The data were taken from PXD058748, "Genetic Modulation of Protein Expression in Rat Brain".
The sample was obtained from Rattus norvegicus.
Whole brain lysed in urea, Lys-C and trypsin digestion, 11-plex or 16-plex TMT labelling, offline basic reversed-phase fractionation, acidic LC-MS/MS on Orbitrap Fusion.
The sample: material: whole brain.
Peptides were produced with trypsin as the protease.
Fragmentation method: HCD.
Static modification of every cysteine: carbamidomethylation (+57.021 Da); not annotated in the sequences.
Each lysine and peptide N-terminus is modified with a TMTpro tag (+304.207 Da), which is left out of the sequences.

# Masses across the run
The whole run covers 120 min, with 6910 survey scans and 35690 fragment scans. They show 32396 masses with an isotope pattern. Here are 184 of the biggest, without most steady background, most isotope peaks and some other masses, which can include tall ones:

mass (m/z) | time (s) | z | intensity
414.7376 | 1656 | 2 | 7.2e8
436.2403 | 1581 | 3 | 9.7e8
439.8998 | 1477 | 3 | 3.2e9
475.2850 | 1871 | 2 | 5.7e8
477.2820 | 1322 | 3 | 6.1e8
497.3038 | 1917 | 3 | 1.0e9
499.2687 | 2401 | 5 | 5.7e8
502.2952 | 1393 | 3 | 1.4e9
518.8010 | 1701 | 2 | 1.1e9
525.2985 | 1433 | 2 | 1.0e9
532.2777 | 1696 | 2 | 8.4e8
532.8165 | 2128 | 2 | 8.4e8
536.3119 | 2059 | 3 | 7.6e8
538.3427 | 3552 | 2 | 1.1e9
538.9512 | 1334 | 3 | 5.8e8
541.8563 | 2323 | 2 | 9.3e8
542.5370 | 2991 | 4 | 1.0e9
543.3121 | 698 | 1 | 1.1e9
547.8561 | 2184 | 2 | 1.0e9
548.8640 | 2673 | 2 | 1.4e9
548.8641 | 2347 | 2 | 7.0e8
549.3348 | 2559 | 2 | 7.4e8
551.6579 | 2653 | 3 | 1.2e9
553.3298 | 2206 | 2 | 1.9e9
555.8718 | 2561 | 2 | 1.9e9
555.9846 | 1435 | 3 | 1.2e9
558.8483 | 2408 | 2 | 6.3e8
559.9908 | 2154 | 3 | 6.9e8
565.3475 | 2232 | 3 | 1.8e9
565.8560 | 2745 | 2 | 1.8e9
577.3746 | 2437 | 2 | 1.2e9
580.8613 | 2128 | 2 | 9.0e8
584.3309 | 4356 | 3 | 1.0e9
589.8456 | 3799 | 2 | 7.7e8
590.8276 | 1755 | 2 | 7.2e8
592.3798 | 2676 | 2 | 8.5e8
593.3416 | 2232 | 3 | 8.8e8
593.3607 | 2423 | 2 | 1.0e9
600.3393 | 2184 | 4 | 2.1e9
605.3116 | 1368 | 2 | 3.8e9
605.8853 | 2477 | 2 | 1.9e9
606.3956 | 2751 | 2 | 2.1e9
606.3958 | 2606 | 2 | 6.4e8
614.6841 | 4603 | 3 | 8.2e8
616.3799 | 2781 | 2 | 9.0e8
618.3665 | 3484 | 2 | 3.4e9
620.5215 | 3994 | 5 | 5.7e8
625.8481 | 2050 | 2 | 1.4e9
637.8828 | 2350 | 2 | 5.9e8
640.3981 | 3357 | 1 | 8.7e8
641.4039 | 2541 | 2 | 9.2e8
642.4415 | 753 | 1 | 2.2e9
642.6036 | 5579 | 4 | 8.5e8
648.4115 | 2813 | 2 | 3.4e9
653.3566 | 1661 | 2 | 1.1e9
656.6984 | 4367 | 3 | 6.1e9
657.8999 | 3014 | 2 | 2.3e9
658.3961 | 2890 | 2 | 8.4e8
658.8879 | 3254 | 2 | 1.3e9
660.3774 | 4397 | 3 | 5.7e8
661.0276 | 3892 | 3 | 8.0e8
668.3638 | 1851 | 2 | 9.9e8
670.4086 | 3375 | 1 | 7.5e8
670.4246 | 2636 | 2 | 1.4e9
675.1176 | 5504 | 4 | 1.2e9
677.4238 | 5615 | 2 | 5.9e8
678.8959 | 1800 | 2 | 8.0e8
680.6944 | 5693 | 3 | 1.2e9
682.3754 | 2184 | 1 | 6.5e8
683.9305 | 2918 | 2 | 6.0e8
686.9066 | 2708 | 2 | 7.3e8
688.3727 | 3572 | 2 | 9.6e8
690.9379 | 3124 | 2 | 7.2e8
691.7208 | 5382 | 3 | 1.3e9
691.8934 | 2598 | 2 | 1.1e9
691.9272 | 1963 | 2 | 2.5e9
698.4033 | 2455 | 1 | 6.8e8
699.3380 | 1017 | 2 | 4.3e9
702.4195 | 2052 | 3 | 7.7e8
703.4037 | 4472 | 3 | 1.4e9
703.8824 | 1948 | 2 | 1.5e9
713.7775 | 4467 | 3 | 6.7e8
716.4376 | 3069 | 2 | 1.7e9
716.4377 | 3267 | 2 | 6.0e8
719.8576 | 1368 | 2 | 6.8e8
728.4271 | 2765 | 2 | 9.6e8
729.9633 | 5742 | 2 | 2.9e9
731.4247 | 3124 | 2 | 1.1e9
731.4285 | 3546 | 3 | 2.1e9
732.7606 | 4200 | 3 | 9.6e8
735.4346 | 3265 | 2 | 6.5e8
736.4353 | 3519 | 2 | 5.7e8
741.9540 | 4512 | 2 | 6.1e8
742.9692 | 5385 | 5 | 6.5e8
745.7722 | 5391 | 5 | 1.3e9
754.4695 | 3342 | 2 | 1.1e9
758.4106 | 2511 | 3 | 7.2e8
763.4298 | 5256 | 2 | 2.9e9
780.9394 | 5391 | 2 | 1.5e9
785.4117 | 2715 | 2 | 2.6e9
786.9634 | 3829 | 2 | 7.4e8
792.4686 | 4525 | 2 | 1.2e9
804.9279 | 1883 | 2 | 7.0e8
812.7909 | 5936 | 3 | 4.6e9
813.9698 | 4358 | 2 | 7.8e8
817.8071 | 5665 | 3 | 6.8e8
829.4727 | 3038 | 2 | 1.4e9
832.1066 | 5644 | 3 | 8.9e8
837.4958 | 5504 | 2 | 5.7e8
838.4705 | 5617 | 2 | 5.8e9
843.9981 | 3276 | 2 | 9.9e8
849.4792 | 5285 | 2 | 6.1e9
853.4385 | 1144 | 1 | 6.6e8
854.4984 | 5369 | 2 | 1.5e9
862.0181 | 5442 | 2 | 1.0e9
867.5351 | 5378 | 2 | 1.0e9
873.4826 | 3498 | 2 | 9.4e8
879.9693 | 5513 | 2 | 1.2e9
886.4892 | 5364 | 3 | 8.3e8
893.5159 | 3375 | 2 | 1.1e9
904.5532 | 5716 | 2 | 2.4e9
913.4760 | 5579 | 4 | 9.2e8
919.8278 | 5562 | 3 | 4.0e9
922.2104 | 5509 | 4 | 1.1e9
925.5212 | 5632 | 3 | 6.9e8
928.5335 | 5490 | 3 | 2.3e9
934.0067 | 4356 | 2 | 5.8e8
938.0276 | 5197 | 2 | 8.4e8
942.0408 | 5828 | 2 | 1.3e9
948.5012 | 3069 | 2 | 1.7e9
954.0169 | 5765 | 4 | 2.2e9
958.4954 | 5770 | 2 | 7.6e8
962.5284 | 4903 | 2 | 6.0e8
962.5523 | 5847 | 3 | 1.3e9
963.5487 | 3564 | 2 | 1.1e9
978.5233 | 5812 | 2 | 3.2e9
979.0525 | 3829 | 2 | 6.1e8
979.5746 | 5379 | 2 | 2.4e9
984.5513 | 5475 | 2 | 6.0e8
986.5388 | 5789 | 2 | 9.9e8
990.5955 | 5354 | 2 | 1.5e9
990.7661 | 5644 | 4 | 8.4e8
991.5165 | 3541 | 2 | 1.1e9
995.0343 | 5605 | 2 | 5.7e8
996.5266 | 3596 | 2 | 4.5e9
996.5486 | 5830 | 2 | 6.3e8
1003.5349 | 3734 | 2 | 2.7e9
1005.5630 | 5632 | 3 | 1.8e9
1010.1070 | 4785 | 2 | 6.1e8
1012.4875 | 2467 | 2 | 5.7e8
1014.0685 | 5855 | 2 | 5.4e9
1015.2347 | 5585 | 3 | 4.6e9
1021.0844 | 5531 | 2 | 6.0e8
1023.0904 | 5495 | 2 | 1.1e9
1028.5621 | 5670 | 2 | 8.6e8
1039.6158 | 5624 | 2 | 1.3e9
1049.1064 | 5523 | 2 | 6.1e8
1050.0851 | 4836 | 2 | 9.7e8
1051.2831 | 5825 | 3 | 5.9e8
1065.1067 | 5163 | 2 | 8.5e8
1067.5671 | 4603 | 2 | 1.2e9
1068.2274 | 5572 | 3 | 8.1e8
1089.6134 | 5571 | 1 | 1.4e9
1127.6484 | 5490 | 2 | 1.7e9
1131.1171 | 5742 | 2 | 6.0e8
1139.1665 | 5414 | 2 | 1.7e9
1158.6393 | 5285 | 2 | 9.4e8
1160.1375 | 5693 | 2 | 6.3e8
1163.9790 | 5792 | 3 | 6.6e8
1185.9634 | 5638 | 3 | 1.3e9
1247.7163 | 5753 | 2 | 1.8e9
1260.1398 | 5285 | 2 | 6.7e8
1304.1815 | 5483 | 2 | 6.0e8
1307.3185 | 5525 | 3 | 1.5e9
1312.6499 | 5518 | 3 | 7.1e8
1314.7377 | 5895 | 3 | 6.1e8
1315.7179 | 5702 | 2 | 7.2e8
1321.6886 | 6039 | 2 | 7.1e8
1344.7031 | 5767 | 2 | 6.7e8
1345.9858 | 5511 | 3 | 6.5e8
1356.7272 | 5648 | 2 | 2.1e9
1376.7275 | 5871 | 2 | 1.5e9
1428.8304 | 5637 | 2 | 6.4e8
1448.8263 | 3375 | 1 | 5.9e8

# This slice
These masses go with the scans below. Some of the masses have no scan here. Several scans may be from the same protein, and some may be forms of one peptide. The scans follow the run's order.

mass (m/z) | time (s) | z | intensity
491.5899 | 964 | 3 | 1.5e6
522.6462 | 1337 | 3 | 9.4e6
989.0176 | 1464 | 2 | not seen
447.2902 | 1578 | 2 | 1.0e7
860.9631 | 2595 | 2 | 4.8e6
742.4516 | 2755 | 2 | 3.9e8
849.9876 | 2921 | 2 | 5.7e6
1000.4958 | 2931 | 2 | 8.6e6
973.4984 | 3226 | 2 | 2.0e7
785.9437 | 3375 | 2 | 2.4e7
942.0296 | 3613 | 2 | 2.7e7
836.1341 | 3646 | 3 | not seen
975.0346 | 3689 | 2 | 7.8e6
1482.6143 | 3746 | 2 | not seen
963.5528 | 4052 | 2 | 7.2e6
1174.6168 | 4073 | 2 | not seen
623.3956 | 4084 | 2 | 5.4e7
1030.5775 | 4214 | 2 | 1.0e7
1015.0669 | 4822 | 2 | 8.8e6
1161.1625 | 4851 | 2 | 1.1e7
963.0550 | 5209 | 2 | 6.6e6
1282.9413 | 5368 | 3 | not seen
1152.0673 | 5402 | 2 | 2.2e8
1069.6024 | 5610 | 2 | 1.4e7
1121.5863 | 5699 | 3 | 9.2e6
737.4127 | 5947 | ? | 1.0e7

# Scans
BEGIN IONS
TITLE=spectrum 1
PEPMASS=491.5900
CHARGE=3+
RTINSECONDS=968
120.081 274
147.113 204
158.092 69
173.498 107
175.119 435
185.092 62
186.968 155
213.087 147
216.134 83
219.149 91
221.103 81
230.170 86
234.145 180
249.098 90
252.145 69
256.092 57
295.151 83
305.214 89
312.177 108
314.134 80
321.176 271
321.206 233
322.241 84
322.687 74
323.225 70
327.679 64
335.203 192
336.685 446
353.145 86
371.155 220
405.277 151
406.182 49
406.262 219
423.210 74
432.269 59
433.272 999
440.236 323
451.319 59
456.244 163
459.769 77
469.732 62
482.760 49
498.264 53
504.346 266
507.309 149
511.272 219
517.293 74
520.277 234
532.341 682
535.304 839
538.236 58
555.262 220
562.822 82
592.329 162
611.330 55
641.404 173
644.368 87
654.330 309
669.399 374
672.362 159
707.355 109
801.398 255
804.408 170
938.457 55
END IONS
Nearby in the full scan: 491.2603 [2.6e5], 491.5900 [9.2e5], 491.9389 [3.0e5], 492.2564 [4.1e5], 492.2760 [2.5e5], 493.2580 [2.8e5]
Proposed sequence: TEHFVDQHR (almost certain)
Identified fragments: 175.12 y1+, 312.18 y2+, 440.24 y3+, 555.26 y4+, 654.33 y5+, 801.40 y6+, 938.46 y7+, 469.73 y7++, 406.26 b1+, 535.30 b2+, 672.36 b3+, 336.69 b3++, 158.09 y1-NH3+, 295.15 y2-NH3+, 423.21 y3-NH3+, 538.24 y4-NH3+, 517.29 b2-H2O+, 327.68 b3-H2O++, 507.31 a2+, 644.37 a3+, 120.08 immonium F, 305.21 tag ion

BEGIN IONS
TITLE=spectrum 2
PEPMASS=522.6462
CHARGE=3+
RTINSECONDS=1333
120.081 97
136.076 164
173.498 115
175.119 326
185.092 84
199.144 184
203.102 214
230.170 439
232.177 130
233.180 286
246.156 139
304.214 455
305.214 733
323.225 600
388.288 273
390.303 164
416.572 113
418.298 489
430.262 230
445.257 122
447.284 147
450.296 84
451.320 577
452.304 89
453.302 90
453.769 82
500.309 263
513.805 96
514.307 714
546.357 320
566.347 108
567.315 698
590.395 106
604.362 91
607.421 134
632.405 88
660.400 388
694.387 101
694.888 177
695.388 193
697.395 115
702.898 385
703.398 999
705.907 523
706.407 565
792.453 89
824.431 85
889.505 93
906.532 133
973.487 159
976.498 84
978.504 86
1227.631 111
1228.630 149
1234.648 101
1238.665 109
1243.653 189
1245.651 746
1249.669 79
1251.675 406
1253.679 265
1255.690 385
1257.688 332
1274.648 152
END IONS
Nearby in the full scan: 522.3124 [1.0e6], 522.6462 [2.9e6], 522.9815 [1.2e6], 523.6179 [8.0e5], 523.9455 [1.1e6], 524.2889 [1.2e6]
Proposed sequence: LQNPSDRK (almost certain)
Identified fragments: 451.32 y1+, 607.42 y2+, 304.21 y2++, 906.53 y5+, 453.77 y5++, 418.30 b1+, 546.36 b2+, 660.40 b3+, 590.40 y2-NH3+, 792.45 y4-NH3+, 889.51 y5-NH3+, 445.26 y5-NH3++, 390.30 a1+, 632.41 a3+, 305.21 tag ion

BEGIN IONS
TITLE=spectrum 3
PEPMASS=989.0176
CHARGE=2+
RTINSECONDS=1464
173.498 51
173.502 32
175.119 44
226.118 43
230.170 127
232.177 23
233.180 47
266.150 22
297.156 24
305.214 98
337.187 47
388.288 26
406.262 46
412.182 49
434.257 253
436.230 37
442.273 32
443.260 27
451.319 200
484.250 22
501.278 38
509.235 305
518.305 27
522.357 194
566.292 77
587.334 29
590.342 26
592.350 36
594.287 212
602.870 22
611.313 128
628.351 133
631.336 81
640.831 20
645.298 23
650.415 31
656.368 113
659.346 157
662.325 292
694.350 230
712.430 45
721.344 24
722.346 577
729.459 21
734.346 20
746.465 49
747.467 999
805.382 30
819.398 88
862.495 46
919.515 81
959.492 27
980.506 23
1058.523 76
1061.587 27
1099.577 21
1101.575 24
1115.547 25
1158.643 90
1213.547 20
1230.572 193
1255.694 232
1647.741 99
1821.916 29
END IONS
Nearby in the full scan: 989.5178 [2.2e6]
Proposed sequence: ECQPPAAGDPQAK (almost certain)
Identified fragments: 451.32 y1+, 522.36 y2+, 650.42 y3+, 747.47 y4+, 862.50 y5+, 919.52 y6+, 1061.59 y8+, 1158.64 y9+, 1255.69 y10+, 628.35 y10++, 434.26 b1+, 594.29 b2+, 722.35 b3+, 819.40 b4+, 1058.52 b7+, 1115.55 b8+, 1230.57 b9+, 729.46 y4-H2O+, 1213.55 b9-NH3+, 406.26 a1+, 566.29 a2+, 694.35 a3+, 980.51 precursor-NH3++, 226.12 int QP, 266.15 int PPA, 297.16 int PQA, 337.19 int PPAA, 412.18 int DPQA, 509.24 int PPAAGD, 305.21 tag ion

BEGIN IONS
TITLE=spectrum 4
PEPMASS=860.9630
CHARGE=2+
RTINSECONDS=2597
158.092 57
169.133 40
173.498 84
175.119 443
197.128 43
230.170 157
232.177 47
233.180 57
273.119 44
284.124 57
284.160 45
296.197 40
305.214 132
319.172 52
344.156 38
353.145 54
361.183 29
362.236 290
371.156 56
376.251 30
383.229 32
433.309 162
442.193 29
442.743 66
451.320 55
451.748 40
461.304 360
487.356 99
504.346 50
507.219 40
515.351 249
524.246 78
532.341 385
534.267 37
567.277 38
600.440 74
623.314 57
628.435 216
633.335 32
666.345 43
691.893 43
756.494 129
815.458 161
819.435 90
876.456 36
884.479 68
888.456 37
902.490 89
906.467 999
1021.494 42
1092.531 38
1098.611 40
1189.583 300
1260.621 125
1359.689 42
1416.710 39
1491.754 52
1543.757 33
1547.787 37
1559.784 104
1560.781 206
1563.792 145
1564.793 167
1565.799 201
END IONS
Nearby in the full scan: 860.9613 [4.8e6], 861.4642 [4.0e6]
Proposed sequence: GVAPADSPVVYADR (almost certain)
Identified fragments: 175.12 y1+, 361.18 y3+, 524.25 y4+, 623.31 y5+, 819.44 y7+, 906.47 y8+, 1021.49 y9+, 1092.53 y10+, 1189.58 y11+, 1260.62 y12+, 1359.69 y13+, 362.24 b1+, 461.30 b2+, 532.34 b3+, 815.46 b6+, 902.49 b7+, 1098.61 b9+, 158.09 y1-NH3+, 273.12 y2-NH3+, 344.16 y3-NH3+, 507.22 y4-NH3+, 888.46 y8-H2O+, 884.48 b7-H2O+, 433.31 a2+, 504.35 a3+, 169.13 int PV-CO, 197.13 int PV, 284.12 int PAD, 284.16 int SPV, 296.20 int PVV, 371.16 int PADS, 383.23 int SPVV, 567.28 int PADSPV, 305.21 tag ion

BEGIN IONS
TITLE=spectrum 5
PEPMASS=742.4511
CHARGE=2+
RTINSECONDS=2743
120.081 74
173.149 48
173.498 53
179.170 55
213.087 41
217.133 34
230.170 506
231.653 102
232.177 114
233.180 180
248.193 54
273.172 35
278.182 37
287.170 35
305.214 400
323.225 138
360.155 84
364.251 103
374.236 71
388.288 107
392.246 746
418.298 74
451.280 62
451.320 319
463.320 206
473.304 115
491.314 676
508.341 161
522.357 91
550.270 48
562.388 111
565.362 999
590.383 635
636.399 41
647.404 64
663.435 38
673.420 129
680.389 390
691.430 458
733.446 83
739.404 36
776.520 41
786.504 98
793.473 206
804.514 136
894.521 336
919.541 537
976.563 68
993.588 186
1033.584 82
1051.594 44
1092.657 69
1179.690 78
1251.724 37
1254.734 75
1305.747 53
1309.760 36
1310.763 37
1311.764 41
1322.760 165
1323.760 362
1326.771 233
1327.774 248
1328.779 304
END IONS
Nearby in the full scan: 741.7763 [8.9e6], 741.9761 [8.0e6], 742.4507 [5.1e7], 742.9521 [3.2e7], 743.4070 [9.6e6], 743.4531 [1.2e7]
Proposed sequence: SVVTLDGGK (almost certain)
Identified fragments: 451.32 y1+, 508.34 y2+, 565.36 y3+, 680.39 y4+, 793.47 y5+, 894.52 y6+, 993.59 y7+, 1092.66 y8+, 392.25 b1+, 491.31 b2+, 590.38 b3+, 691.43 b4+, 804.51 b5+, 919.54 b6+, 976.56 b7+, 1033.58 b8+, 473.30 b2-H2O+, 673.42 b4-H2O+, 786.50 b5-H2O+, 364.25 a1+, 463.32 a2+, 562.39 a3+, 663.44 a4+, 776.52 a5+, 733.45 precursor-H2O++, 305.21 tag ion

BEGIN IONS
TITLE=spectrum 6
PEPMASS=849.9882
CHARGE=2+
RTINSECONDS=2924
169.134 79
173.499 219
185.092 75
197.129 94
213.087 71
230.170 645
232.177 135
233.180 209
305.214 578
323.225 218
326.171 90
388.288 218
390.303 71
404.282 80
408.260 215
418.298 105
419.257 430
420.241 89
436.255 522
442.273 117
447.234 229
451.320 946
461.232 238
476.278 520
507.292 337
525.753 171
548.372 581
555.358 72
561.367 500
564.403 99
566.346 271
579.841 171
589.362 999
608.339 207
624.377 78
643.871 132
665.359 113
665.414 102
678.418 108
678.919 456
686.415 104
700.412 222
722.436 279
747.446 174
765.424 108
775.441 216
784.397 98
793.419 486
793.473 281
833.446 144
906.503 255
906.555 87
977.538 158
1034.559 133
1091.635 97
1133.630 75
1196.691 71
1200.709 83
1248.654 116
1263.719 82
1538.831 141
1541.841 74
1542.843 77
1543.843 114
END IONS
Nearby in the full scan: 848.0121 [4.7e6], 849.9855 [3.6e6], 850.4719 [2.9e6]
Proposed sequence: MATGQIAGVDK (almost certain)
Identified fragments: 451.32 y1+, 566.35 y2+, 665.41 y3+, 722.44 y4+, 793.47 y5+, 906.56 y6+, 1091.64 y8+, 1263.72 y10+, 436.26 b1+, 507.29 b2+, 608.34 b3+, 665.36 b4+, 793.42 b5+, 906.50 b6+, 977.54 b7+, 1034.56 b8+, 1133.63 b9+, 1248.65 b10+, 408.26 a1+, 765.42 a5+, 305.21 tag ion

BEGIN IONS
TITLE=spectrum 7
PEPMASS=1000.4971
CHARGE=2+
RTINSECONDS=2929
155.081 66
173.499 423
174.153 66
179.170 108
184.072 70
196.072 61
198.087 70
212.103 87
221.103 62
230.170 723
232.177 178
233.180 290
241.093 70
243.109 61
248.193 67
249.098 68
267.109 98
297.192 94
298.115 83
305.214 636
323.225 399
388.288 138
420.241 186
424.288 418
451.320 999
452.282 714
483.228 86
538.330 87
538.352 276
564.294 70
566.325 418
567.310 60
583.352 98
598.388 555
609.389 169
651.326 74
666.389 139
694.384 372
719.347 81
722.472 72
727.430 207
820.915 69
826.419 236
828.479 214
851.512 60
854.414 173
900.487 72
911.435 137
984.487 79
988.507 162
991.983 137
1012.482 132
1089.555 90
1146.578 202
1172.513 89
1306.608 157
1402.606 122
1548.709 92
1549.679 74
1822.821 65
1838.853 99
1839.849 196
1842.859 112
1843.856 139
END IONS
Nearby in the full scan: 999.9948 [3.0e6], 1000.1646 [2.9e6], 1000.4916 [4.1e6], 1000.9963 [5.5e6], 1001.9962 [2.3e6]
Proposed sequence: FNQCGTCTEFK (almost certain)
Identified fragments: 451.32 y1+, 598.39 y2+, 727.43 y3+, 828.48 y4+, 988.51 y5+, 1089.56 y6+, 1146.58 y7+, 1306.61 y8+, 1548.71 y10+, 452.28 b1+, 566.33 b2+, 694.38 b3+, 854.41 b4+, 911.44 b5+, 1012.48 b6+, 1172.51 b7+, 1402.61 b9+, 1549.68 b10+, 424.29 a1+, 538.33 a2+, 666.39 a3+, 826.42 a4+, 984.49 a6+, 991.98 precursor-NH3++, 243.11 int NQ, 305.21 tag ion

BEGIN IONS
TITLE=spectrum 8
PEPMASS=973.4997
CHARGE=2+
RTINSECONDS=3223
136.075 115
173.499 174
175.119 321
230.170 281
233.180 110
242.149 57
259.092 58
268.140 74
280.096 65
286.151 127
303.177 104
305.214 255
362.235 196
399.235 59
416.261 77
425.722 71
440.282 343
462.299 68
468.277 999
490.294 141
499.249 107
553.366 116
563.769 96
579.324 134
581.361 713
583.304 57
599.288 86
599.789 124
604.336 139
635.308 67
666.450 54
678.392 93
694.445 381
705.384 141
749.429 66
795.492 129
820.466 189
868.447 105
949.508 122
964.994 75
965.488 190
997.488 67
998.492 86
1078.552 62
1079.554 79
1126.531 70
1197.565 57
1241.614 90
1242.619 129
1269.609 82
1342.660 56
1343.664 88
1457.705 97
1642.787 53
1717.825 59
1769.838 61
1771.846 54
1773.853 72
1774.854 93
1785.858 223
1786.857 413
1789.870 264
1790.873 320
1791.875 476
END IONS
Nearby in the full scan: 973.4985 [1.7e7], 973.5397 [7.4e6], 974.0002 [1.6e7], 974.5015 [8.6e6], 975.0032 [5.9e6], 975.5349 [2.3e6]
Proposed sequence: GQNTYEEAAVYIQR (almost certain)
Identified fragments: 175.12 y1+, 303.18 y2+, 416.26 y3+, 579.32 y4+, 678.39 y5+, 749.43 y6+, 820.47 y7+, 949.51 y8+, 1078.55 y9+, 1241.61 y10+, 1342.66 y11+, 362.24 b1+, 490.29 b2+, 604.34 b3+, 705.38 b4+, 868.45 b5+, 997.49 b6+, 1126.53 b7+, 1197.57 b8+, 286.15 y2-NH3+, 399.24 y3-NH3+, 462.30 a2+, 964.99 precursor-NH3++, 242.15 int AAV, 136.08 immonium Y, 305.21 tag ion, 1079.55 y9+ M+1, 1242.62 y10+ M+1, 1343.66 y11+ M+1

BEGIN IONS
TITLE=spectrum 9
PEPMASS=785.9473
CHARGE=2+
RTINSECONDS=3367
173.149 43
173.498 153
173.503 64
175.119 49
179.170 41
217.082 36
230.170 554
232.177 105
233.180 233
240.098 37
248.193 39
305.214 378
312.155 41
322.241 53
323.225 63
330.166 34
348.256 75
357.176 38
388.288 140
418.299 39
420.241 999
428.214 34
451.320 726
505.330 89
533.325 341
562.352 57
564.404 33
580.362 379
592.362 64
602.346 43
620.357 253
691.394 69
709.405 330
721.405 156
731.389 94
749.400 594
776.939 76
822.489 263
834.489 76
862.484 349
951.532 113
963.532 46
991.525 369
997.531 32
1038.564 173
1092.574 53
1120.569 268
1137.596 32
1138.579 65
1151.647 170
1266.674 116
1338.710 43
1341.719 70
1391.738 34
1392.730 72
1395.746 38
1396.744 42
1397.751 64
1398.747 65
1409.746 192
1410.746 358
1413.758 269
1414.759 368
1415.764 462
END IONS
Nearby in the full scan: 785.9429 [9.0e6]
Proposed sequence: DLSELEEK (almost certain)
Identified fragments: 451.32 y1+, 580.36 y2+, 709.41 y3+, 822.49 y4+, 951.53 y5+, 1038.56 y6+, 1151.65 y7+, 420.24 b1+, 533.33 b2+, 620.36 b3+, 749.40 b4+, 862.48 b5+, 991.53 b6+, 1120.57 b7+, 562.35 y2-H2O+, 691.39 y3-H2O+, 602.35 b3-H2O+, 731.39 b4-H2O+, 505.33 a2+, 592.36 a3+, 721.41 a4+, 834.49 a5+, 963.53 a6+, 1092.57 a7+, 776.94 precursor-H2O++, 217.08 int SE, 312.16 int LSE-H2O, 330.17 int LSE, 305.21 tag ion

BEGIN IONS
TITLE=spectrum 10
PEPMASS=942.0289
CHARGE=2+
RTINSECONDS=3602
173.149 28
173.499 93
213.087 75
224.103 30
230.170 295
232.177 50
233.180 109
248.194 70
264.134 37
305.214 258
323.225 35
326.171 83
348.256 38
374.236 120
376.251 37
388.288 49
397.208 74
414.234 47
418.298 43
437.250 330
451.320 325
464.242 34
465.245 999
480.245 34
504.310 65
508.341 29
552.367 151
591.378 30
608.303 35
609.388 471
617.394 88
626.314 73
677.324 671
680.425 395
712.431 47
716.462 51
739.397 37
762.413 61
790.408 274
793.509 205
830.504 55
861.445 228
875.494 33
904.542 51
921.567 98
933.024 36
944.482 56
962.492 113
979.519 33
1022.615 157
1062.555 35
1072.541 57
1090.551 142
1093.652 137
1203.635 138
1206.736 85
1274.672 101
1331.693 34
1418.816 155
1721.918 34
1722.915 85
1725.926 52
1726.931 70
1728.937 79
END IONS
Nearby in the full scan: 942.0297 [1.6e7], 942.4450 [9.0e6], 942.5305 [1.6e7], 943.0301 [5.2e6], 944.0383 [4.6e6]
Proposed sequence: CPDIATQLAGTK (almost certain)
Identified fragments: 451.32 y1+, 552.37 y2+, 609.39 y3+, 680.43 y4+, 793.51 y5+, 921.57 y6+, 1022.62 y7+, 1093.65 y8+, 1206.74 y9+, 1418.82 y11+, 465.25 b1+, 677.32 b3+, 790.41 b4+, 861.45 b5+, 962.49 b6+, 1090.55 b7+, 1203.64 b8+, 1274.67 b9+, 1331.69 b10+, 591.38 y3-H2O+, 904.54 y6-NH3+, 944.48 b6-H2O+, 1072.54 b7-H2O+, 437.25 a1+, 762.41 a4+, 1062.56 a7+, 933.02 precursor-H2O++, 213.09 int PD, 326.17 int PDI, 397.21 int PDIA, 414.23 int IATQ, 626.31 int PDIATQ, 305.21 tag ion

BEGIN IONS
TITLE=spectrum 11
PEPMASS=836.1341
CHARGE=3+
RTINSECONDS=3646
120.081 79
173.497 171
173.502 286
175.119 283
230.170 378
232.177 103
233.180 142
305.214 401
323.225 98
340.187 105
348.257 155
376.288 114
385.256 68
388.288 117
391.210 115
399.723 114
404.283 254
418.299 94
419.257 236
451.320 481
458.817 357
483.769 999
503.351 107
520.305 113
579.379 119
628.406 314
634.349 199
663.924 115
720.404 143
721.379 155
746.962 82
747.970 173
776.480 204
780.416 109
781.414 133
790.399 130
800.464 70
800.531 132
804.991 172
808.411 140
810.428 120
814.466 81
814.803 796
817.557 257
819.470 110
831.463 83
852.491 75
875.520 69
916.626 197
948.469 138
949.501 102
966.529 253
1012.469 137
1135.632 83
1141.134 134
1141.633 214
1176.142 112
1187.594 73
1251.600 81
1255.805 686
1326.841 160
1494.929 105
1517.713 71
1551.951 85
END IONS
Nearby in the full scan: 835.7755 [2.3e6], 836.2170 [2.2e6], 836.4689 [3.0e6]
Proposed sequence: NTNSSM(+15.99)GPAAPLEVPLRK (almost certain)
Identified fragments: 451.32 y1+, 817.56 y4+, 916.63 y5+, 458.82 y5++, 1255.81 y8+, 628.41 y8++, 1326.84 y9+, 663.92 y9++, 1494.93 y11+, 747.97 y11++, 1551.95 y12+, 776.48 y12++, 419.26 b1+, 520.31 b2+, 634.35 b3+, 721.38 b4+, 808.41 b5+, 1012.47 b7+, 1251.60 b10+, 800.53 y4-NH3+, 790.40 b5-H2O+, 948.47 b7-CH4SO+, 1187.59 b10-CH4SO+, 780.42 a5+, 814.80 precursor-CH4SO+++, 340.19 int PLE, 305.21 tag ion

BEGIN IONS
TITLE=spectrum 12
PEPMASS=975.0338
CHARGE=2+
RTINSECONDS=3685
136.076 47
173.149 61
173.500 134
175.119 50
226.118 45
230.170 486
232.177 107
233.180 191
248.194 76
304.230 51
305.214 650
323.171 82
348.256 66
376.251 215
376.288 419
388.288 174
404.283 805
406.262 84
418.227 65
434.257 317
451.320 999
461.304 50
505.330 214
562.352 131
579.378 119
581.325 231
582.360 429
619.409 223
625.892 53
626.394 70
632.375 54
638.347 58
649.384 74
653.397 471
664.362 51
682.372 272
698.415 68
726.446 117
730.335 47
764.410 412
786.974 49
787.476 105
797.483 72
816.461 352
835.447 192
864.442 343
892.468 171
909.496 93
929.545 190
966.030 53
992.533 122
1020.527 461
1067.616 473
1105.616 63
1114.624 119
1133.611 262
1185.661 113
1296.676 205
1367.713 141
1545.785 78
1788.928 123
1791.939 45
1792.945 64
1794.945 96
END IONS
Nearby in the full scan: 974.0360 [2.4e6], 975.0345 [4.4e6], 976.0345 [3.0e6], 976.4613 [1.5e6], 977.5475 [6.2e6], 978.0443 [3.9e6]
Proposed sequence: VTGSDAGQLYAMK (almost certain)
Identified fragments: 451.32 y1+, 582.36 y2+, 653.40 y3+, 816.46 y4+, 929.55 y5+, 1114.62 y7+, 1185.66 y8+, 1545.79 y12+, 404.28 b1+, 505.33 b2+, 562.35 b3+, 649.38 b4+, 764.41 b5+, 835.45 b6+, 892.47 b7+, 1020.53 b8+, 1133.61 b9+, 1296.68 b10+, 1367.71 b11+, 376.29 a1+, 992.53 a8+, 1105.62 a9+, 966.03 precursor-H2O++, 136.08 immonium Y, 305.21 tag ion

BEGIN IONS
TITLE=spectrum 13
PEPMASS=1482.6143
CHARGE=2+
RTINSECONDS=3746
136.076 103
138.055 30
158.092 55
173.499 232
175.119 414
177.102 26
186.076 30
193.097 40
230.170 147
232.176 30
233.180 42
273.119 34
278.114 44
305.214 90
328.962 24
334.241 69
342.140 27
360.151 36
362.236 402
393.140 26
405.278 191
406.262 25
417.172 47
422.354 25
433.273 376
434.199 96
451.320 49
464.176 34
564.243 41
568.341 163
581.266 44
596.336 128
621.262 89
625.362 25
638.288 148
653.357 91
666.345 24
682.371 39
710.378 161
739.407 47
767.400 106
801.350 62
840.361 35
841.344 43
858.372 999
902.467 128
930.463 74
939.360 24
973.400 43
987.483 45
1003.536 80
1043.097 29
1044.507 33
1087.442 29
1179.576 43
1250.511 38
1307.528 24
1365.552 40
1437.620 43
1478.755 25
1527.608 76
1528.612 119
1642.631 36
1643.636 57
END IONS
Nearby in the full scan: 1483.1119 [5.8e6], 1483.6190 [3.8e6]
Proposed sequence: GAYGGGYGGYDDYGGYNDGYGFGSDR (almost certain)
Identified fragments: 175.12 y1+, 434.20 y4+, 581.27 y5+, 638.29 y6+, 801.35 y7+, 858.37 y8+, 973.40 y9+, 1087.44 y10+, 1250.51 y11+, 1307.53 y12+, 1527.61 y14+, 1642.63 y15+, 362.24 b1+, 433.27 b2+, 596.34 b3+, 653.36 b4+, 710.38 b5+, 767.40 b6+, 930.46 b7+, 987.48 b8+, 1044.51 b9+, 1437.62 b12+, 158.09 y1-NH3+, 273.12 y2-NH3+, 360.15 y3-NH3+, 417.17 y4-NH3+, 564.24 y5-NH3+, 621.26 y6-NH3+, 840.36 y8-H2O+, 841.34 y8-NH3+, 334.24 a1+, 405.28 a2+, 568.34 a3+, 625.36 a4+, 739.41 a6+, 902.47 a7+, 278.11 int YN, 393.14 int YND, 136.08 immonium Y, 305.21 tag ion, 1528.61 y14+ M+1, 1643.64 y15+ M+1

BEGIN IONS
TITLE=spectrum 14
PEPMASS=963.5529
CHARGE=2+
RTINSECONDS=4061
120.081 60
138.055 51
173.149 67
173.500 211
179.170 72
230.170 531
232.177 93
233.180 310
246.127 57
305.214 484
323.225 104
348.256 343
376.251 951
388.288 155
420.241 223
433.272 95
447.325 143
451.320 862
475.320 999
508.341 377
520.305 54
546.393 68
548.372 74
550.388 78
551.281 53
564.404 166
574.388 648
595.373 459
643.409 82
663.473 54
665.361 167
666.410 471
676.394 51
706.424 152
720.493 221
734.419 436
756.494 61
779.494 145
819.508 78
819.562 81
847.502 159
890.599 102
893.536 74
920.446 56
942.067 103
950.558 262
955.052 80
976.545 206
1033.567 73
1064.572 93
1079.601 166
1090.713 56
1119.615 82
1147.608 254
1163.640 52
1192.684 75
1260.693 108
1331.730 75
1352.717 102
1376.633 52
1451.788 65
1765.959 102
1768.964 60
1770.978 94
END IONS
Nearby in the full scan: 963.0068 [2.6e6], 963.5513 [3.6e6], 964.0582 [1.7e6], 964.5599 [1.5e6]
Proposed sequence: AVVCIEGNIASGK (almost certain)
Identified fragments: 451.32 y1+, 508.34 y2+, 595.37 y3+, 666.41 y4+, 779.49 y5+, 893.54 y6+, 950.56 y7+, 1079.60 y8+, 1192.68 y9+, 1352.72 y10+, 1451.79 y11+, 376.25 b1+, 475.32 b2+, 574.39 b3+, 734.42 b4+, 847.50 b5+, 976.55 b6+, 1033.57 b7+, 1147.61 b8+, 1260.69 b9+, 1331.73 b10+, 348.26 a1+, 447.33 a2+, 546.39 a3+, 706.42 a4+, 819.51 a5+, 1119.62 a8+, 305.21 tag ion

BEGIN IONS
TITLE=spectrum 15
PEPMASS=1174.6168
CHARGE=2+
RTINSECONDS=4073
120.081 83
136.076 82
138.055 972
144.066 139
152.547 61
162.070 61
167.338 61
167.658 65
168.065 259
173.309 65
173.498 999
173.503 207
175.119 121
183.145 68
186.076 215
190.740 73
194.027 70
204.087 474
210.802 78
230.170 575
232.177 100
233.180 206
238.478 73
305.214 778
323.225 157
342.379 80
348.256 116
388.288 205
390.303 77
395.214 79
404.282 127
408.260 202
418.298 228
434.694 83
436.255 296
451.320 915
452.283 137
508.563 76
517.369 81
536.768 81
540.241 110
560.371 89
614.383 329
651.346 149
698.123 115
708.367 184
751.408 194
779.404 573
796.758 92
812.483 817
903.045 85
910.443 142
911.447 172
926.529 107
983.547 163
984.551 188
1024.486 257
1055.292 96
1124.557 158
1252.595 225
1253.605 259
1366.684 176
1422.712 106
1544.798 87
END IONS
Proposed sequence: MTNGAMNVEIGNPTYK (almost certain)
Identified fragments: 451.32 y1+, 614.38 y2+, 812.48 y4+, 926.53 y5+, 983.55 y6+, 436.26 b1+, 651.35 b3+, 708.37 b4+, 779.40 b5+, 910.44 b6+, 1024.49 b7+, 1252.60 b9+, 1422.71 b11+, 408.26 a1+, 751.41 a5+, 136.08 immonium Y, 305.21 tag ion, 984.55 y6+ M+1, 1253.61 b9+ M+1

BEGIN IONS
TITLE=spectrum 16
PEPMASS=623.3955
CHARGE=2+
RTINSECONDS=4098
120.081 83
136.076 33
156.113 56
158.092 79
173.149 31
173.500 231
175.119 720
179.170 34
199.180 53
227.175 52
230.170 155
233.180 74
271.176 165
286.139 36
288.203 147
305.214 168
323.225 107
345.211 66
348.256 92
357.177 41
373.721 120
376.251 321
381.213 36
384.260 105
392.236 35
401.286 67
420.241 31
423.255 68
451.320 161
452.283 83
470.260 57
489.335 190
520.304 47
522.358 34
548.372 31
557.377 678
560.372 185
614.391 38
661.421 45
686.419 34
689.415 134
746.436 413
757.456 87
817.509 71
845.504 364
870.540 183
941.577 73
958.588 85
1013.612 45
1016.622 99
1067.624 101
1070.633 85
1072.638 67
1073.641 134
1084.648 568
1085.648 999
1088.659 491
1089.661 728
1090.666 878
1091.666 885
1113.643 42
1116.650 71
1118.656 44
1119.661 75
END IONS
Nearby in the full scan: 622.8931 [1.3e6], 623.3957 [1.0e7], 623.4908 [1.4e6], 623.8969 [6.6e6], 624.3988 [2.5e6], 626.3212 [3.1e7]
Proposed sequence: ALAEGVLLR (almost certain)
Identified fragments: 175.12 y1+, 288.20 y2+, 401.29 y3+, 557.38 y5+, 686.42 y6+, 757.46 y7+, 870.54 y8+, 376.25 b1+, 489.34 b2+, 560.37 b3+, 689.42 b4+, 746.44 b5+, 845.50 b6+, 958.59 b7+, 158.09 y1-NH3+, 271.18 y2-NH3+, 384.26 y3-NH3+, 348.26 a1+, 661.42 a4+, 817.51 a6+, 614.39 precursor-H2O++, 286.14 int EGV, 357.18 int AEGV, 305.21 tag ion

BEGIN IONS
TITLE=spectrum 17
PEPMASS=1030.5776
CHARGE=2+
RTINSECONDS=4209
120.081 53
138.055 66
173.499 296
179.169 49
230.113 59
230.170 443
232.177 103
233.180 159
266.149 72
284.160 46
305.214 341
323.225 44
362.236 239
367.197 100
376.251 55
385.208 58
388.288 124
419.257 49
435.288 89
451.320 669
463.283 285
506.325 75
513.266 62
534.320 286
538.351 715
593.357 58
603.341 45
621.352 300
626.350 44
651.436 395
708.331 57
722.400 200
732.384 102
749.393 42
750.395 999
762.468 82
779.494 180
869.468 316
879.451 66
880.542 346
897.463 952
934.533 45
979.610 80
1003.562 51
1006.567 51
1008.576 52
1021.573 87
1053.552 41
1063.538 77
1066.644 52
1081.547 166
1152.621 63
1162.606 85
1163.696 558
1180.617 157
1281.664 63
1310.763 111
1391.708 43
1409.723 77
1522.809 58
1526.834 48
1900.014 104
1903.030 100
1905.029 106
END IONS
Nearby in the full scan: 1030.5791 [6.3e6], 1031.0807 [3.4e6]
Proposed sequence: GTASEFPSVTQLSK (almost certain)
Identified fragments: 451.32 y1+, 538.35 y2+, 651.44 y3+, 779.49 y4+, 880.54 y5+, 979.61 y6+, 1066.64 y7+, 1163.70 y8+, 1310.76 y9+, 1526.83 y11+, 362.24 b1+, 463.28 b2+, 534.32 b3+, 621.35 b4+, 750.40 b5+, 897.46 b6+, 1081.55 b8+, 1180.62 b9+, 1281.66 b10+, 1409.72 b11+, 1522.81 b12+, 762.47 y4-NH3+, 603.34 b4-H2O+, 732.38 b5-H2O+, 879.45 b6-H2O+, 1063.54 b8-H2O+, 1162.61 b9-H2O+, 1391.71 b11-H2O+, 435.29 a2+, 506.33 a3+, 593.36 a4+, 722.40 a5+, 869.47 a6+, 1053.55 a8+, 1152.62 a9+, 1021.57 precursor-H2O++, 230.11 int TQ, 266.15 int PSV-H2O, 284.16 int PSV, 385.21 int PSVT, 513.27 int PSVTQ, 626.35 int PSVTQL, 120.08 immonium F, 305.21 tag ion

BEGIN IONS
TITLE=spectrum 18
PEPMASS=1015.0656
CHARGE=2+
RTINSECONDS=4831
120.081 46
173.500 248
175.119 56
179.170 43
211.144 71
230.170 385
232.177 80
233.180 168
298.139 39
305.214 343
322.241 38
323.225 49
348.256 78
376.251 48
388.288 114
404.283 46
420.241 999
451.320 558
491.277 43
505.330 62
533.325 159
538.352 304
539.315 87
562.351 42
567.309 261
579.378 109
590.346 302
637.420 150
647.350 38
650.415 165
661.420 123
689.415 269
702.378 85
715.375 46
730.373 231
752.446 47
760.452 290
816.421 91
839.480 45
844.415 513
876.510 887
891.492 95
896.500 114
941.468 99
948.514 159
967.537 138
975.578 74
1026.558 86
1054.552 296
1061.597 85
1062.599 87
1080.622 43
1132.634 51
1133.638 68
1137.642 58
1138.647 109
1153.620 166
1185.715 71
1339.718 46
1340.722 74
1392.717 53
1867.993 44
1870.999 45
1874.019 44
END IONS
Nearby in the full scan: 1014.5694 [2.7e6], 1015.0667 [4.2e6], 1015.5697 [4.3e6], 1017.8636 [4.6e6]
Proposed sequence: DFYNPLVPEAQK (almost certain)
Identified fragments: 451.32 y1+, 579.38 y2+, 650.42 y3+, 876.51 y5+, 975.58 y6+, 1185.72 y8+, 420.24 b1+, 567.31 b2+, 730.37 b3+, 844.42 b4+, 941.47 b5+, 1054.55 b6+, 1153.62 b7+, 562.35 y2-NH3+, 539.32 a2+, 702.38 a3+, 816.42 a4+, 1026.56 a6+, 211.14 int PL, 298.14 int PEA, 120.08 immonium F, 305.21 tag ion

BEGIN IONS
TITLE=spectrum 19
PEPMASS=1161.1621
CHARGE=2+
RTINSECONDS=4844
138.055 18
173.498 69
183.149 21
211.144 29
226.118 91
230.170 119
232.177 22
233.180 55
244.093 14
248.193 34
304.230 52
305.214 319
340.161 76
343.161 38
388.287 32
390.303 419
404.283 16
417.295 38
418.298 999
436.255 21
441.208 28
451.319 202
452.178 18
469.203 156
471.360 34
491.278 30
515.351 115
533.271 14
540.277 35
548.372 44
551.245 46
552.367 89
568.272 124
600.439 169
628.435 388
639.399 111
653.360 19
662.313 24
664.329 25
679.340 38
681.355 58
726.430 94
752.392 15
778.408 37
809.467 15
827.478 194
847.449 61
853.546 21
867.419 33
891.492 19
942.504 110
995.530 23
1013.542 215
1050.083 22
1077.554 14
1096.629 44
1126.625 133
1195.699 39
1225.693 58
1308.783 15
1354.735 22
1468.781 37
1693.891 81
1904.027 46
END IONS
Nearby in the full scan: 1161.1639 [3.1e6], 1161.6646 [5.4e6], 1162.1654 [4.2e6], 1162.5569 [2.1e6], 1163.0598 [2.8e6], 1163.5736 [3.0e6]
Proposed sequence: LPLPQNEVIADTSSTK (almost certain)
Identified fragments: 451.32 y1+, 552.37 y2+, 639.40 y3+, 726.43 y4+, 827.48 y5+, 942.50 y6+, 1013.54 y7+, 1126.63 y8+, 1225.69 y9+, 1354.74 y10+, 1468.78 y11+, 1693.89 y13+, 847.45 y13++, 1904.03 y15+, 418.30 b1+, 515.35 b2+, 628.44 b3+, 853.55 b5+, 1096.63 b7+, 1195.70 b8+, 1308.78 b9+, 809.47 y5-H2O+, 995.53 y7-H2O+, 390.30 a1+, 600.44 a3+, 183.15 int PL-CO, 211.14 int PL, 226.12 int PQ, 244.09 int NE, 340.16 int PQN, 343.16 int NEV, 436.26 int PLPQ, 469.20 int PQNE, 568.27 int PQNEV, 679.34 int PLPQNE, 681.36 int PQNEVI, 305.21 tag ion

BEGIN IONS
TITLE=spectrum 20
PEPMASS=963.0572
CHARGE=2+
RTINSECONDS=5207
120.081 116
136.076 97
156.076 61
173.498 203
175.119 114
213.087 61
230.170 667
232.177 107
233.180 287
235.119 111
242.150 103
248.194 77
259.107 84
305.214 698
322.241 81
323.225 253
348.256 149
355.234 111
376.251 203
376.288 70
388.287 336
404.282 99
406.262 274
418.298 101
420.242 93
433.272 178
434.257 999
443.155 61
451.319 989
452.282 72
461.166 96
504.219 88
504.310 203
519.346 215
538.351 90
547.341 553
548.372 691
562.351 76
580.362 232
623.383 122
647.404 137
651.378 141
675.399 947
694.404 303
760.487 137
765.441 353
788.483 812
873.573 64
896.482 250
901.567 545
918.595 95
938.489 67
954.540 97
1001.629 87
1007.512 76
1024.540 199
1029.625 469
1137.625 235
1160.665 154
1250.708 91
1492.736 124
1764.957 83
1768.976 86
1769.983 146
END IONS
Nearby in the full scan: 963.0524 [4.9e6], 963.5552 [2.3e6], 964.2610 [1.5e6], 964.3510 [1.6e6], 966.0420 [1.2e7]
Proposed sequence: EIQLLQMANEK (almost certain)
Identified fragments: 451.32 y1+, 580.36 y2+, 694.40 y3+, 765.44 y4+, 896.48 y5+, 1024.54 y6+, 1137.63 y7+, 1250.71 y8+, 434.26 b1+, 547.34 b2+, 675.40 b3+, 788.48 b4+, 901.57 b5+, 1029.63 b6+, 1160.67 b7+, 562.35 y2-H2O+, 1007.51 y6-NH3+, 406.26 a1+, 519.35 a2+, 647.40 a3+, 760.49 a4+, 873.57 a5+, 1001.63 a6+, 954.54 precursor-NH3++, 242.15 int IQ, 355.23 int IQL, 305.21 tag ion

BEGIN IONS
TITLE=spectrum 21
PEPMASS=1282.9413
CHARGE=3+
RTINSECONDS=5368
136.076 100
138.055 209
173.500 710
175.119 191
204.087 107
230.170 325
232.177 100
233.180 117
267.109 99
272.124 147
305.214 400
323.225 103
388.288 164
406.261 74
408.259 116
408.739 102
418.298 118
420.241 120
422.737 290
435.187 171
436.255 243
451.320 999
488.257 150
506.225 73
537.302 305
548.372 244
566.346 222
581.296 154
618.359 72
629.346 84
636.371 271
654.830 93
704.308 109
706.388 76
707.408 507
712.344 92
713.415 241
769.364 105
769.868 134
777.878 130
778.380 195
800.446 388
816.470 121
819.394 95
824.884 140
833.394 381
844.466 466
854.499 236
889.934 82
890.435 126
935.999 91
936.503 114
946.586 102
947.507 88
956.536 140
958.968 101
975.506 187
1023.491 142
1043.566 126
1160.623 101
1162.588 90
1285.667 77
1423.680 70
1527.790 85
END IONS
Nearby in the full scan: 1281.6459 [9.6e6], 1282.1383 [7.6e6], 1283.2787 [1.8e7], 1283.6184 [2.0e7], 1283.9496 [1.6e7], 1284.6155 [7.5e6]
Proposed sequence: MTVAHMWFDNQIHEADTTENQSGVSFDK (highly likely)
Identified fragments: 451.32 y1+, 566.35 y2+, 713.42 y3+, 800.45 y4+, 956.54 y6+, 1043.57 y7+, 1285.67 y9+, 436.26 b1+, 537.30 b2+, 636.37 b3+, 707.41 b4+, 844.47 b5+, 422.74 b5++, 975.51 b6+, 488.26 b6++, 581.30 b7++, 654.83 b8++, 1423.68 b9+, 712.34 b9++, 769.36 b10++, 833.39 b11++, 889.93 b12++, 618.36 b3-H2O+, 824.88 b11-NH3++, 408.26 a1+, 816.47 a5+, 947.51 a6+, 267.11 int HE, 305.21 tag ion, 769.87 b10++ M+1, 890.44 b12++ M+1

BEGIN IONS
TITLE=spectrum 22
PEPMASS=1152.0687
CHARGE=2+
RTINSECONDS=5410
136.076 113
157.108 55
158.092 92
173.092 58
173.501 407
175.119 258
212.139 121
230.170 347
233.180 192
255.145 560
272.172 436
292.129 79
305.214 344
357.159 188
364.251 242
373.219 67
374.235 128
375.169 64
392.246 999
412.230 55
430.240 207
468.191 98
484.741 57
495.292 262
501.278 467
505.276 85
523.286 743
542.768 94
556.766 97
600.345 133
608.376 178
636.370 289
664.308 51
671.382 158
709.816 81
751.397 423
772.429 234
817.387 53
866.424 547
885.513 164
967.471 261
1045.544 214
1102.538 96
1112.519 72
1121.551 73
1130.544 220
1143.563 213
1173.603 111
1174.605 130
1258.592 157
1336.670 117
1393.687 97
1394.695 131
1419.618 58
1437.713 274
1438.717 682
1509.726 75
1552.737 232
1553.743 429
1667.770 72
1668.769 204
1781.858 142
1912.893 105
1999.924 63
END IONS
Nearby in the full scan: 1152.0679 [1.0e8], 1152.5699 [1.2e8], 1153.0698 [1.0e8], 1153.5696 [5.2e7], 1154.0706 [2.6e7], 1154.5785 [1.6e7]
Proposed sequence: SMIDDTYQCLTAVAGTPR (almost certain)
Identified fragments: 175.12 y1+, 272.17 y2+, 373.22 y3+, 430.24 y4+, 501.28 y5+, 600.35 y6+, 671.38 y7+, 772.43 y8+, 885.51 y9+, 1045.54 y10+, 1173.60 y11+, 1336.67 y12+, 1437.71 y13+, 1552.74 y14+, 1667.77 y15+, 392.25 b1+, 523.29 b2+, 636.37 b3+, 751.40 b4+, 866.42 b5+, 967.47 b6+, 1130.54 b7+, 1258.59 b8+, 157.11 y1-H2O+, 158.09 y1-NH3+, 255.15 y2-NH3+, 412.23 y4-H2O+, 505.28 b2-H2O+, 1112.52 b7-H2O+, 1912.89 b15-H2O+, 364.25 a1+, 495.29 a2+, 608.38 a3+, 1102.54 a7+, 1143.56 precursor-NH3++, 173.09 int TA, 292.13 int YQ, 357.16 int CLT-H2O, 375.17 int CLT, 136.08 immonium Y, 305.21 tag ion, 1174.61 y11+ M+1, 1553.74 y14+ M+1

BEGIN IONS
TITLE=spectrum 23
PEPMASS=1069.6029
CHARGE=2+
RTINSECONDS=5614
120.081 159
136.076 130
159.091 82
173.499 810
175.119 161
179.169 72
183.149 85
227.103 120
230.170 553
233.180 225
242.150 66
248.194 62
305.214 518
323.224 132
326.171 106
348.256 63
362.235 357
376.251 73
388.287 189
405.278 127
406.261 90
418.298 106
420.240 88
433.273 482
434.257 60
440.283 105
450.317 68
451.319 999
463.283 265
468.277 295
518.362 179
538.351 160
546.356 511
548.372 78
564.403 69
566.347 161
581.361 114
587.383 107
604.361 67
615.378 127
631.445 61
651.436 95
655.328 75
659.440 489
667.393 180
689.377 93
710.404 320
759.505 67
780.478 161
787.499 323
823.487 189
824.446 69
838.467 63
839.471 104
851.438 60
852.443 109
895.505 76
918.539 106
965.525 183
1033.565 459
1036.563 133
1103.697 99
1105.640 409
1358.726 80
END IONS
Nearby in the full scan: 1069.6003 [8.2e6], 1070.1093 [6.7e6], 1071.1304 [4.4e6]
Proposed sequence: GALLQMDPIDLTDK (almost certain)
Identified fragments: 451.32 y1+, 566.35 y2+, 667.39 y3+, 780.48 y4+, 895.51 y5+, 1105.64 y7+, 362.24 b1+, 433.27 b2+, 546.36 b3+, 659.44 b4+, 787.50 b5+, 918.54 b6+, 1033.57 b7+, 1358.73 b10+, 405.28 a2+, 518.36 a3+, 631.45 a4+, 759.51 a5+, 242.15 int LQ, 326.17 int DPI, 655.33 int PIDLTD, 305.21 tag ion

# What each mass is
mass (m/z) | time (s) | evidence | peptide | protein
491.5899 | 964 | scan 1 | TEHFVDQHR | Pycard
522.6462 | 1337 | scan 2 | LQNPSDRK | Vapa
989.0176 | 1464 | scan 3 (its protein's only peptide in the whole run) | ECQPPAAGDPQAK | Tbc1d9b (rests on one peptide)
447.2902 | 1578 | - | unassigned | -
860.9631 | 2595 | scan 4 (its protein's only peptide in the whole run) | GVAPADSPVVYADR | Lmcd1 (rests on one peptide)
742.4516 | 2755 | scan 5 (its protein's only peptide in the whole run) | SVVTLDGGK | Fabp3 (rests on one peptide)
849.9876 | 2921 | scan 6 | MATGQIAGVDK | Eml4
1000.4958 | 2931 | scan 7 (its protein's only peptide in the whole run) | FNQCGTCTEFK | Ctsz (rests on one peptide)
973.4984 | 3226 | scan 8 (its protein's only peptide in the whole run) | GQNTYEEAAVYIQR | Gnaz (rests on one peptide)
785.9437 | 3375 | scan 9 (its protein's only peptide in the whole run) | DLSELEEK | Lcmt1 (rests on one peptide)
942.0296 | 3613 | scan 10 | CPDIATQLAGTK | Gss
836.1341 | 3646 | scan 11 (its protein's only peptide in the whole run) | NTNSSM(+15.99)GPAAPLEVPLRK | Tdrkh (rests on one peptide)
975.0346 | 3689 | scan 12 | VTGSDAGQLYAMK | Rps6ka2
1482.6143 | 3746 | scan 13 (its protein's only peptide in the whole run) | GAYGGGYGGYDDYGGYNDGYGFGSDR | Hnrnph2 (rests on one peptide)
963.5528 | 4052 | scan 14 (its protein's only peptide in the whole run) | AVVCIEGNIASGK | Tk2 (rests on one peptide)
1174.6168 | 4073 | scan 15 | MTNGAMNVEIGNPTYK | Lrp1
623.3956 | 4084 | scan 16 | ALAEGVLLR | Gss
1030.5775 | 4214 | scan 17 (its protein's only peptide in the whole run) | GTASEFPSVTQLSK | Ncoa7 (rests on one peptide)
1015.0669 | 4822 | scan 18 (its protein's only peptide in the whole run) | DFYNPLVPEAQK | Cldn3 (rests on one peptide)
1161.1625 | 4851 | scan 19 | LPLPQNEVIADTSSTK | Eml4
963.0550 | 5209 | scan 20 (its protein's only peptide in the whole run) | EIQLLQMANEK | Tbc1d24 (rests on one peptide)
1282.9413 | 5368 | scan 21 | MTVAHMWFDNQIHEADTTENQSGVSFDK | Atp1a1
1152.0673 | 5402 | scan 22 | SMIDDTYQCLTAVAGTPR | Ncdn
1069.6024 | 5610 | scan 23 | GALLQMDPIDLTDK | Pycard
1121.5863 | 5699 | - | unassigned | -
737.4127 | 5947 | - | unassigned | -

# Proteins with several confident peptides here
- Scans 1 and 23: 2 peptides of Apoptosis-associated speck-like protein containing a CARD (Pycard, Q8CHK8). These scans cover residues 42-55 and 109-117 of its 193 residues.
- Scans 6 and 19: 2 peptides of Echinoderm microtubule-associated protein-like 4 (Eml4, A0A0G2K2Z0). These scans cover residues 335-345 and 879-894 of its 979 residues.
- Scans 10 and 16: 2 peptides of Glutathione synthetase (Gss, P46413). These scans cover residues 26-34 and 294-305 of its 474 residues.